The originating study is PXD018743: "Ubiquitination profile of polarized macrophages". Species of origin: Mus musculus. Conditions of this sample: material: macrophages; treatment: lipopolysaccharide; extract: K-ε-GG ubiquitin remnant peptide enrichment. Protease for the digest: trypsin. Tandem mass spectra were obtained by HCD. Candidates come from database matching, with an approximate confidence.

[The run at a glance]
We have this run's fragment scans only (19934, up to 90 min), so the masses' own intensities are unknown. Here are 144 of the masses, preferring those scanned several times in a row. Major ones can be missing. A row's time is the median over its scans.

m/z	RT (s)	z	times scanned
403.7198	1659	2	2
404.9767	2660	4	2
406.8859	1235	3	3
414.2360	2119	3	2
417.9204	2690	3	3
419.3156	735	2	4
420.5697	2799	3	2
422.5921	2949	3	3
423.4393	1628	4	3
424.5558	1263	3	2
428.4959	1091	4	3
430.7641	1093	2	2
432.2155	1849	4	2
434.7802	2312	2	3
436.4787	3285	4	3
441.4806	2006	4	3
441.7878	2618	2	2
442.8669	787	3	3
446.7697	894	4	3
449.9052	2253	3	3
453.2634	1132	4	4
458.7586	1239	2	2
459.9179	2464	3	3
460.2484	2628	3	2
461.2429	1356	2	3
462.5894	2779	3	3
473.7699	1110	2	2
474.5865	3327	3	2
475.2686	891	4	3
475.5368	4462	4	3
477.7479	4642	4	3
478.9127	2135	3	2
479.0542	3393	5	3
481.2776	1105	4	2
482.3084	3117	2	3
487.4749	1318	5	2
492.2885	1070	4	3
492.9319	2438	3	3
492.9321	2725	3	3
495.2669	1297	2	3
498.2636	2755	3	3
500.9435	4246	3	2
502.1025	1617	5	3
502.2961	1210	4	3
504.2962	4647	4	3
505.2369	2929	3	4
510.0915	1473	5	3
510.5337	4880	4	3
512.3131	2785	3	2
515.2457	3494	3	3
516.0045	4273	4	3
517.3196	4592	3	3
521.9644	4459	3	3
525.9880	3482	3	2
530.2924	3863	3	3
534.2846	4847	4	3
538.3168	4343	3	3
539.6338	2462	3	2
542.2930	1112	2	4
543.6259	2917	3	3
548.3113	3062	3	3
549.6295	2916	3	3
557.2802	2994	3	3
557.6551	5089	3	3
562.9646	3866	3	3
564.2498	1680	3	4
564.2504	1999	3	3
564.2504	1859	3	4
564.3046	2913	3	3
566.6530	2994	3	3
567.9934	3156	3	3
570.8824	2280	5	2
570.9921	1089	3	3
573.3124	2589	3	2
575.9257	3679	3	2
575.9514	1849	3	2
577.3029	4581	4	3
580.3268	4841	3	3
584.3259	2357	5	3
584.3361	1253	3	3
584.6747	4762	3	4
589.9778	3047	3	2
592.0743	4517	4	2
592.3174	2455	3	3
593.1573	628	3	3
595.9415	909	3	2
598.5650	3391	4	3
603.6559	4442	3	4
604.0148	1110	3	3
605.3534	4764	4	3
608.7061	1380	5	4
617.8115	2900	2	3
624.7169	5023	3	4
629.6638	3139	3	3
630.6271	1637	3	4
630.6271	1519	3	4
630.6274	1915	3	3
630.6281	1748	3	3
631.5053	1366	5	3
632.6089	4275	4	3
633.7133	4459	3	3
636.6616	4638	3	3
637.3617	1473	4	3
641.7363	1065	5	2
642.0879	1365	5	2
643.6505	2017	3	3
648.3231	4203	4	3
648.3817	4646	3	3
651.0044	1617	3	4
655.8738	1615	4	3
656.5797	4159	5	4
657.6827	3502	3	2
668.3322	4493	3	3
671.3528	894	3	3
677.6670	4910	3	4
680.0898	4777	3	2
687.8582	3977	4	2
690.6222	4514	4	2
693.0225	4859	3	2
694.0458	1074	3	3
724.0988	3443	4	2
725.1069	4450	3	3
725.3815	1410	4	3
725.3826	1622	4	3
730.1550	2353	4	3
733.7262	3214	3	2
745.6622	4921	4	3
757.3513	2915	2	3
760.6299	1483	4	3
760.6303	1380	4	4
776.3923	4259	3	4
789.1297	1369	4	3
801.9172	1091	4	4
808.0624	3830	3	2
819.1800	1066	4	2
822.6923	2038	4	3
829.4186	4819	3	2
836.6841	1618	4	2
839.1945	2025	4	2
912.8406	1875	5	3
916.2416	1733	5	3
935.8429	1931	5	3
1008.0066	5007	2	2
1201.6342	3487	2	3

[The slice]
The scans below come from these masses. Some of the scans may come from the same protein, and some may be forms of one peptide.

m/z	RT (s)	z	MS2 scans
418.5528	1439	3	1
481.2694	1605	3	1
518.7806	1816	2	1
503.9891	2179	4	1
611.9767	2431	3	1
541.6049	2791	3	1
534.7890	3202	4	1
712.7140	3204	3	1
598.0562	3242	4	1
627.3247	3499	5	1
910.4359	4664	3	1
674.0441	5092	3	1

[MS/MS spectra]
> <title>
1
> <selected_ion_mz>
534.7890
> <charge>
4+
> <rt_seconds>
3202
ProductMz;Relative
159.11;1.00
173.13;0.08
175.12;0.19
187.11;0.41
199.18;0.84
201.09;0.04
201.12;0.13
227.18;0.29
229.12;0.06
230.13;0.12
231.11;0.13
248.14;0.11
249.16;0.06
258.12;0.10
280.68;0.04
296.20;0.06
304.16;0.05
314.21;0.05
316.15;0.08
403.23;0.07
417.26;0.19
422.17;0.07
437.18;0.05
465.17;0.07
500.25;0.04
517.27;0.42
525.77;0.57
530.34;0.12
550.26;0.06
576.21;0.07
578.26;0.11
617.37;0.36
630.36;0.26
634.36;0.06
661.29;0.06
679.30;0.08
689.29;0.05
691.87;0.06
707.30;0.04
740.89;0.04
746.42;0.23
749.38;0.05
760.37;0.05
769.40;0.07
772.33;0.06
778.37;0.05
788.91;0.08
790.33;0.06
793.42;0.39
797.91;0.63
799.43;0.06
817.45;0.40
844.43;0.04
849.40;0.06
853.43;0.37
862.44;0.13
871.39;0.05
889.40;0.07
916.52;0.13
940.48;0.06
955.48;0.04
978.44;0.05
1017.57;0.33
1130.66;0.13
Candidates:
* LLSVEPDDHLTVAESLK[GG]R (prob. 99%)
Ions assigned: internal SV-CO at 159.11; a2 at 199.18; y13(2+) at 797.91; internal SV at 187.11; y6 at 817.45; y14-H2O(2+) at 853.43; y4 at 617.37; y8 at 1017.57; b2 at 227.18; y5 at 746.42; y2 at 417.26; y1 at 175.12; y14(2+) at 862.44; y9 at 1130.66; y7 at 916.52; internal LS at 201.12; y3 at 530.34; internal PDDHL at 578.26; y13-H2O(2+) at 788.91; internal PDDHLT at 679.30; internal LS-CO at 173.13; internal SVE at 316.15; internal PDDH at 465.17; b3-H2O at 296.20; y10(2+) at 634.36; y11(2+) at 691.87; internal VE at 229.12; b3 at 314.21; y12(2+) at 749.38; internal AE at 201.09; y16(2+) at 955.48

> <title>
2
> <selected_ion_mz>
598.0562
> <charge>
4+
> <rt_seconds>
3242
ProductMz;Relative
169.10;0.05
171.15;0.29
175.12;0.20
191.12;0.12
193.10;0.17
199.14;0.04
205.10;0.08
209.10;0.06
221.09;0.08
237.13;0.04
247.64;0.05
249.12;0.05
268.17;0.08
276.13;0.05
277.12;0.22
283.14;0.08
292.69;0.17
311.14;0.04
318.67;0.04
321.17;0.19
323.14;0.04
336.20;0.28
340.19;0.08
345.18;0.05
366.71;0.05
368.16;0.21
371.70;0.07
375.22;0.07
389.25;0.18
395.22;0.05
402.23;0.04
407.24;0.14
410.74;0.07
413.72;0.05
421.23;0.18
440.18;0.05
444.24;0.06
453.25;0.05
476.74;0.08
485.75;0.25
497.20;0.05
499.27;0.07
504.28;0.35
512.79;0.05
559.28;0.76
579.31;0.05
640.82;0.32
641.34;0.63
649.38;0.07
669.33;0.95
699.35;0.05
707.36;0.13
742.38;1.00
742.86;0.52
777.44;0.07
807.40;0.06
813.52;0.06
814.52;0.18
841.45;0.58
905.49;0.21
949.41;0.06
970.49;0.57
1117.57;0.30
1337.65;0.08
Candidates:
* VVHAK[GG]GAGAFGYFEVTHDITR (prob. 99%)
Ions assigned: y6 at 742.38; y11(2+) at 669.33; y9(2+) at 559.28; y5 at 641.34; y7 at 841.45; y8 at 970.49; y12(2+) at 742.86; y4 at 504.28; y10(2+) at 640.82; y9 at 1117.57; a2 at 171.15; b3 at 336.20; y8(2+) at 485.75; internal FE at 277.12; internal FGY at 368.16; b9 at 905.49; y1 at 175.12; y5(2+) at 321.17; y3 at 389.25; y7(2+) at 421.23; internal GY-CO at 193.10; b4 at 407.24; y8-H2O(2+) at 476.74; y11 at 1337.65; internal YF-CO at 283.14; internal FG at 205.10; internal GY at 221.09; b7 at 777.44; b5 at 649.38; y6(2+) at 371.70; b9-H2O(2+) at 444.24; internal HA at 209.10; internal GYFE at 497.20; b9(2+) at 453.25; internal YFE at 440.18; internal FE-CO at 249.12; internal GAF at 276.13; internal VH at 237.13; b2 at 199.14; internal YF at 311.14

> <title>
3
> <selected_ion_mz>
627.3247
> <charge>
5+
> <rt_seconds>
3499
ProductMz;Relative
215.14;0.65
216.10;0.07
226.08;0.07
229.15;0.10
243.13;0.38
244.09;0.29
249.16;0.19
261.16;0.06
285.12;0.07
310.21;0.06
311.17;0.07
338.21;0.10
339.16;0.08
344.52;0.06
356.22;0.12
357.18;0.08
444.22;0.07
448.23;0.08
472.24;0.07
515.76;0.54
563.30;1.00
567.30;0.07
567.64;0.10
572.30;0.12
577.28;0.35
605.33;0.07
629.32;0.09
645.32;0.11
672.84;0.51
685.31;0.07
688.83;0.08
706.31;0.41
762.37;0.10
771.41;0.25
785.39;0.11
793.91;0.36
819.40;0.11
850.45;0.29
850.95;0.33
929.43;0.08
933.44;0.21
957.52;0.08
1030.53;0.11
Candidates:
* ELLYGGTSPTAETILK[GG]SNISSGHVPHGPR (prob. 90%)
Ions assigned: y5 at 563.30; a2 at 215.14; y10(2+) at 515.76; y13(2+) at 672.84; b2 at 243.13; y14(2+) at 793.91; y15(2+) M+1 at 850.95; y15(2+) at 850.45; y21(3+) at 771.41; b3 at 356.22; y11(2+) at 572.30; y10 at 1030.53; y14-NH3(2+) at 785.39; b3-H2O at 338.21; y15(3+) M+1 at 567.64; y12(2+) at 629.32; internal SPTA at 357.18; y17(2+) at 957.52; y15(3+) at 567.30; internal GGT at 216.10; y9(2+) at 472.24; internal K[GG]SN at 444.22

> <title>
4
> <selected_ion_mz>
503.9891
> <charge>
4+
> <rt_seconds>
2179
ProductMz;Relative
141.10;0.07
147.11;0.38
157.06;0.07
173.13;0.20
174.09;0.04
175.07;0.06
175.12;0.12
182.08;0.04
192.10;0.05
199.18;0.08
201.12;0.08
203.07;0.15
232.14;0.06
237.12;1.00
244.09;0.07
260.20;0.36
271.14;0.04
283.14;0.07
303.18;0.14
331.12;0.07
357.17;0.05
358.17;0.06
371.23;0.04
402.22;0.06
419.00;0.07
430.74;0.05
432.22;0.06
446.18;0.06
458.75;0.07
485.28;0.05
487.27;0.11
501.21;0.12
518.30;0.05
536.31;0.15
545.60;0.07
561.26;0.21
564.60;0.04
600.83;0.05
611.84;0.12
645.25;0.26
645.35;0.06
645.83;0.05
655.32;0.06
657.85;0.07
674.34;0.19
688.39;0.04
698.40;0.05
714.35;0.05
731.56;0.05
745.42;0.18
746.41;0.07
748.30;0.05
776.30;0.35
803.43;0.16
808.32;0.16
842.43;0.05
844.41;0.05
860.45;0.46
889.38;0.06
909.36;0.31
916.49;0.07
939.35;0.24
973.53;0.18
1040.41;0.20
Candidates:
* TYDRDNSGMIDK[GG]NELK (prob. 90%)
Ions assigned: a2 at 237.12; y6 at 860.45; y1 at 147.11; y2 at 260.20; b8 at 909.36; b9 at 1040.41; y7 at 973.53; y5 at 745.42; internal DRDN at 501.21; y7(2+) at 487.27; internal NE at 244.09; internal DK[GG] at 358.17; b8-H2O(2+) at 446.18; internal NEL at 357.17; y4-H2O at 485.28; y6-H2O at 842.43; b6-NH3 at 748.30; y3-H2O at 371.23

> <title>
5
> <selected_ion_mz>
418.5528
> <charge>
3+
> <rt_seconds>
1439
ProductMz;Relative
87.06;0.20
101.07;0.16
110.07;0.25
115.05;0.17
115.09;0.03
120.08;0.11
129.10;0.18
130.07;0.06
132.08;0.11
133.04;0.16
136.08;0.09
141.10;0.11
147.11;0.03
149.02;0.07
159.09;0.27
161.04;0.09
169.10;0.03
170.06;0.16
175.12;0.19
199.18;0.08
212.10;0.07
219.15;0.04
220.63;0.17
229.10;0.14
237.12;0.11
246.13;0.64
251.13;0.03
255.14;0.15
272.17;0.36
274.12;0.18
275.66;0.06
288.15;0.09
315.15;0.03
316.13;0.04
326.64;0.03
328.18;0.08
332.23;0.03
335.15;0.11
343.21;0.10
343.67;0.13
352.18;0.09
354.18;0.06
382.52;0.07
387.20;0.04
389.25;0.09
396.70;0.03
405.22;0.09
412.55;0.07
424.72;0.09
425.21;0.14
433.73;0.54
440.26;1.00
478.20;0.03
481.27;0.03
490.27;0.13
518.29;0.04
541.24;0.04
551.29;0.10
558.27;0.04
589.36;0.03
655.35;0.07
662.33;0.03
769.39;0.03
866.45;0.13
Candidates:
* WEK[GG]QQPAPR (prob. 99%)
Ions assigned: y4 at 440.26; y2 at 272.17; imm. W at 159.09; y1 at 175.12; y4(2+) at 220.63; imm. Q at 101.07; y2-NH3 at 255.14; internal QQPA at 425.21; b4(2+) at 343.67; b4-NH3(2+) at 335.15; y3 at 343.21; y5-NH3 at 551.29; precursor-H2O(3+) at 412.55; internal QQP at 354.18; b3 at 558.27; b3-NH3 at 541.24; b2 at 316.13

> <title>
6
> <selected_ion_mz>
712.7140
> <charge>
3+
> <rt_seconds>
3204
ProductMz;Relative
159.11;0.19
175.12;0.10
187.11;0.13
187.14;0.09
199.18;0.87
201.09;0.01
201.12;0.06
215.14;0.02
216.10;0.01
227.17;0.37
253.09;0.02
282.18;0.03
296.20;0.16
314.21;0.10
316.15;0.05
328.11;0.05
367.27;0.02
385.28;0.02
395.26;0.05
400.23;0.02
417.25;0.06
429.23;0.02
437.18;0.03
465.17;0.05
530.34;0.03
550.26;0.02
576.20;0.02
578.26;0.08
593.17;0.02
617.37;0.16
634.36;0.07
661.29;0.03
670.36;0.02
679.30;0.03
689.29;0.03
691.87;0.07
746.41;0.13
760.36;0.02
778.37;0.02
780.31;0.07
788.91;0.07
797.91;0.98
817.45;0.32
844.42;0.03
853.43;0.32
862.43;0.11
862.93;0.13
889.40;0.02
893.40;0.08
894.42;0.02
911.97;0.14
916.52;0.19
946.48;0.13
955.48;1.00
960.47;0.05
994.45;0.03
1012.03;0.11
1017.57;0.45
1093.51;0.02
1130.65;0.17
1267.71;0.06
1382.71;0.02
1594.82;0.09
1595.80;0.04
The same neutral mass as scan 1, at another charge and at about the same time. Shared peaks include that scan's y7, y8, y9, y10(2+), y11(2+), y13(2+), y14(2+) and y16(2+).
Candidates:
* LLSVEPDDHLTVAESLK[GG]R (prob. 99%)
Ions assigned: y16(2+) at 955.48; y13(2+) at 797.91; a2 at 199.18; y8 at 1017.57; b2 at 227.17; y6 at 817.45; y14-H2O(2+) at 853.43; internal SV-CO at 159.11; y7 at 916.52; y9 at 1130.65; y4 at 617.37; b3-H2O at 296.20; y15(2+) at 911.97; y16-H2O(2+) at 946.48; y5 at 746.41; y14(2+) M+1 at 862.93; internal SV at 187.11; y14(2+) at 862.43; y17(2+) at 1012.03; y1 at 175.12; b3 at 314.21; y13 at 1594.82; internal LT-CO at 187.14; internal PDDHL at 578.26; y13-H2O(2+) at 788.91; y11(2+) at 691.87; y10(2+) at 634.36; internal LS at 201.12; y10 at 1267.71; y2 at 417.25; internal PDDH at 465.17; internal PDD at 328.11; internal SVE at 316.15; b4-H2O at 395.26; y3 at 530.34; internal PDDHLT at 679.30; internal LSVE at 429.23; internal DH at 253.09; y2-NH3 at 400.23; internal LT at 215.14; internal AE at 201.09

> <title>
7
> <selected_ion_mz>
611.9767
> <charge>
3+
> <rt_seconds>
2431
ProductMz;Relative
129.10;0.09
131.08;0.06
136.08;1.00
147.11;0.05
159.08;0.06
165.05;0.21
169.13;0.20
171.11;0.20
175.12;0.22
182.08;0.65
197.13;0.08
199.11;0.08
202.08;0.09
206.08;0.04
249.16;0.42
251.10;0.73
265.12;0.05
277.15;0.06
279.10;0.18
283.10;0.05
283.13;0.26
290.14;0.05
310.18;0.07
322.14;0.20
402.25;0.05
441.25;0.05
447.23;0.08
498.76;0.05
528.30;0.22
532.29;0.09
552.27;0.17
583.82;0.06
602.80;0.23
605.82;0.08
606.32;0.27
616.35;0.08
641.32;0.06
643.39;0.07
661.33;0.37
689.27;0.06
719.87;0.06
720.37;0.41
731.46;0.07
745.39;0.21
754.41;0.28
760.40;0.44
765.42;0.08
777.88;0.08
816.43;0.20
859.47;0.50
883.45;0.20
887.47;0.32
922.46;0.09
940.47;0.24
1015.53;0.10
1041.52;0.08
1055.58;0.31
Candidates:
* SNQSYPTPVVVEK[GG]DR as its M+1 isotope (prob. 99%)
Ions assigned: imm. Y at 136.08; y6 at 859.47; y5 at 760.40; y4 at 661.33; y8 at 1055.58; y1 at 175.12; y8(2+) at 528.30; y13(2+) at 816.43; y3 at 532.29; b2 at 202.08; y2 at 290.14

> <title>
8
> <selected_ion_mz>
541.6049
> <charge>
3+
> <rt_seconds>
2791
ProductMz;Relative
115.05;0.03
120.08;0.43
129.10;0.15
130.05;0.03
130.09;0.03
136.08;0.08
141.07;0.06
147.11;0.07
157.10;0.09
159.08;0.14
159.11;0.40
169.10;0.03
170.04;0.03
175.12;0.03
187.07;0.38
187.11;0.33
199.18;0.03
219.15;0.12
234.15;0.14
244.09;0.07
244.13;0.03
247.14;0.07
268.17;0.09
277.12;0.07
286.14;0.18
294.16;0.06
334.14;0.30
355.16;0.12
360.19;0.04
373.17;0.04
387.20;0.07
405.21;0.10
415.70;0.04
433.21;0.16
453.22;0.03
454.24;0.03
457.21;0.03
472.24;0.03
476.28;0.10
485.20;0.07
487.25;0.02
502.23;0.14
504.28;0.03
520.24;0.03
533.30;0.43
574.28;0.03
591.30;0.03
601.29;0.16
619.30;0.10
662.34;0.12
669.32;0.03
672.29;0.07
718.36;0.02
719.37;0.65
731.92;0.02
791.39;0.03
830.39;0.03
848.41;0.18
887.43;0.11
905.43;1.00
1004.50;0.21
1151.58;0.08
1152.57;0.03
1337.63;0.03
Candidates:
* VSVGEFVGEGEGK[GG]SK (prob. 99%)
Ions assigned: y8 at 905.43; y6 at 719.37; y4 at 533.30; imm. F at 120.08; a2 at 159.11; internal GE at 187.07; b2 at 187.11; internal GEF at 334.14; y9 at 1004.50; y7 at 848.41; internal VGE at 286.14; b6-H2O at 601.29; internal VGEF at 433.21; y1-H2O at 129.10; internal GE-CO at 159.08; y2 at 234.15; internal FV-CO at 219.15; y5 at 662.34; b6 at 619.30; y3 at 476.28; b3-H2O at 268.17; internal VG at 157.10; internal EF at 277.12; y1 at 147.11; internal FV at 247.14; internal GK[GG]S at 387.20; internal GEG at 244.09; internal SVGE at 373.17; y7-H2O(2+) at 415.70; y6(2+) at 360.19; b5 at 472.24; b2-H2O at 169.10; y8(2+) at 453.22; y7-H2O at 830.39; y12(2+) at 669.32; y12 at 1337.63; internal SVG at 244.13; y1-NH3 at 130.09

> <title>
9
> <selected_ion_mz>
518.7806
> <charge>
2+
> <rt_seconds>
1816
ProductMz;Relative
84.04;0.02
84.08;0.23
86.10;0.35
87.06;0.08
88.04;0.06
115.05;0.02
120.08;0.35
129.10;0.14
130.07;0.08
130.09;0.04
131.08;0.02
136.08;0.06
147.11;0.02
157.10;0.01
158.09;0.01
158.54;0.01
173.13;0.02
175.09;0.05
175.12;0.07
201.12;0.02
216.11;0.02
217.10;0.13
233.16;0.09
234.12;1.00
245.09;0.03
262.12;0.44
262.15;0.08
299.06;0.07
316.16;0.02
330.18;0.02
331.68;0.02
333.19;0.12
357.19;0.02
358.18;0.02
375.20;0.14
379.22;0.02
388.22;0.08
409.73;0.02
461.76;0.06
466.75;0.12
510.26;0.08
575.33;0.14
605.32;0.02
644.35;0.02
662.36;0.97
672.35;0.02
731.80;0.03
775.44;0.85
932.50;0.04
Candidates:
* NFISK[GG]ASR (prob. 99%)
Ions assigned: a2 at 234.12; y5 at 662.36; y6 at 775.44; b2 at 262.12; imm. L/I at 86.10; imm. F at 120.08; b3 at 375.20; y4 at 575.33; y3 at 333.19; y6(2+) at 388.22; y2 at 262.15; a1 at 87.06; precursor-NH3(2+) at 510.26; y1 at 175.12; y7(2+) at 461.76; b2-NH3 at 245.09; internal IS-CO at 173.13; y5(2+) at 331.68; b3-NH3 at 358.18; internal SK[GG] at 330.18; y6-H2O(2+) at 379.22; b3-H2O at 357.19; y5-H2O at 644.35; y3-NH3 at 316.16; internal IS at 201.12; y1-NH3 at 158.09

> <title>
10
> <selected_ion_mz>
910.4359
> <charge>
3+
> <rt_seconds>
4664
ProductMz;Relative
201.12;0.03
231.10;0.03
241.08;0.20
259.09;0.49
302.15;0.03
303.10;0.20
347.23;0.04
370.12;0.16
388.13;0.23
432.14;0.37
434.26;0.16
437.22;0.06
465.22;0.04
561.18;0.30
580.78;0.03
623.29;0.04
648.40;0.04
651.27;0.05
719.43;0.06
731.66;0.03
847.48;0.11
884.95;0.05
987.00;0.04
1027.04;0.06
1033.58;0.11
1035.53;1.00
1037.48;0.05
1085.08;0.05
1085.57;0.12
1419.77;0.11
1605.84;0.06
Candidates:
* [Acetyl]-MEEEVPGFYGESGK[GG]SVQATLSSLK (prob. 99%)
Ions assigned: y19(2+) at 1035.53; internal EE at 259.09; b3 at 432.14; b4 at 561.18; internal EEE at 388.13; b2 at 303.10; internal EE-H2O at 241.08; internal EEE-H2O at 370.12; y4 at 434.26; y10 at 1033.58; y8 at 847.48; y13 at 1419.77; y7 at 719.43; y15 at 1605.84; y16(2+) at 884.95; internal PGFYGE at 651.27; y18(2+) at 987.00; y3 at 347.23; y6 at 648.40; internal PGFY at 465.22; internal EE-CO at 231.10; internal PGF at 302.15; internal LS at 201.12

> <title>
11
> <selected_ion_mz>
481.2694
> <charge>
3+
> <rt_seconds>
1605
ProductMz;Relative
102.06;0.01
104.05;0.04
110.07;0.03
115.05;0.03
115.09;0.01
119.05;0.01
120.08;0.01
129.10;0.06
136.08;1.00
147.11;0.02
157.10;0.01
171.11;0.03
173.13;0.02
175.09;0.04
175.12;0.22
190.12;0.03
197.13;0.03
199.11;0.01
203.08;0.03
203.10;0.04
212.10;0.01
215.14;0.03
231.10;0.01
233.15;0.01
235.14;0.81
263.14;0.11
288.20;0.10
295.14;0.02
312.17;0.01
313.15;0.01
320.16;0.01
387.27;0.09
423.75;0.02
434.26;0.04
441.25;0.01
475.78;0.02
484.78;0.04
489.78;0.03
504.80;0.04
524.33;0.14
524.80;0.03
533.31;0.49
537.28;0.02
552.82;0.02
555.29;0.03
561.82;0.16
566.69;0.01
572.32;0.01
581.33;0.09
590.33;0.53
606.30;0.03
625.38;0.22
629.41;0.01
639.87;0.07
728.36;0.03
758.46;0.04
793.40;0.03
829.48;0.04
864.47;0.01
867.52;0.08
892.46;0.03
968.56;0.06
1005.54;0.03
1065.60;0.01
Candidates:
* YVGGPTK[GG]THVIR (prob. 99%)
Ions assigned: imm. Y at 136.08; a2 at 235.14; y10(2+) at 590.33; y8(2+) at 533.31; y5 at 625.38; y1 at 175.12; y9(2+) at 561.82; y4 at 524.33; b2 at 263.14; y2 at 288.20; y10-H2O(2+) at 581.33; y3 at 387.27; y6 at 867.52; y11(2+) at 639.87; y7 at 968.56; internal VG-CO at 129.10; y7(2+) at 484.78; y6(2+) at 434.26; y8-NH3(2+) at 524.80; internal GG at 115.05; imm. H at 110.07; internal PT-CO at 171.11; y9-H2O(2+) at 552.82; y7-H2O(2+) at 475.78; internal PTK[GG] at 441.25; internal VG at 157.10; internal GGPT at 313.15; internal GGP at 212.10; internal PT at 199.11; b3 at 320.16

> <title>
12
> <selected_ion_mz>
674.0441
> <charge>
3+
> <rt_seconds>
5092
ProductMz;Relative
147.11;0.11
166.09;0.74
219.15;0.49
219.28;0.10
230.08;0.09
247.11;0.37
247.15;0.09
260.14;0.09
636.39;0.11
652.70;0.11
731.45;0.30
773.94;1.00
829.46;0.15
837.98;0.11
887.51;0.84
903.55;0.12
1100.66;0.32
Candidates: unidentified

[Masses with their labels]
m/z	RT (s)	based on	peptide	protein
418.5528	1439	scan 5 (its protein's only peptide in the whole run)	WEK[GG]QQPAPR	Gga1 (rests on one peptide)
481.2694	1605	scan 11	YVGGPTK[GG]THVIR	Tpp1
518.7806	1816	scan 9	NFISK[GG]ASR	Rcbtb2
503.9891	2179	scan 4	TYDRDNSGMIDK[GG]NELK	Pdcd6
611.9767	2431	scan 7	SNQSYPTPVVVEK[GG]DR as its M+1 isotope	Rcbtb2
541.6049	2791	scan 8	VSVGEFVGEGEGK[GG]SK	Stau1
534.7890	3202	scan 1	LLSVEPDDHLTVAESLK[GG]R	Rcbtb2
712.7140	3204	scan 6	LLSVEPDDHLTVAESLK[GG]R	Rcbtb2
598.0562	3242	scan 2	VVHAK[GG]GAGAFGYFEVTHDITR	Cat
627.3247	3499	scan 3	ELLYGGTSPTAETILK[GG]SNISSGHVPHGPR	Stau1
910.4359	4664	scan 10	[Acetyl]-MEEEVPGFYGESGK[GG]SVQATLSSLK	Rcbtb2
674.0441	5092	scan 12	unknown	-

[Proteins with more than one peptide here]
- Scans 1, 6, 7, 9 and 10: 4 peptides of RCC1 and BTB domain-containing protein 2 (Rcbtb2, Q99LJ7). These scans cover residues 1-24, 295-309, 369-386 and 538-545 of its 551 residues.
- Scans 3 and 8: 2 peptides of Double-stranded RNA-binding protein Staufen homolog 1 (Stau1, Q9Z108). These scans cover residues 132-146 and 368-396 of its 487 residues.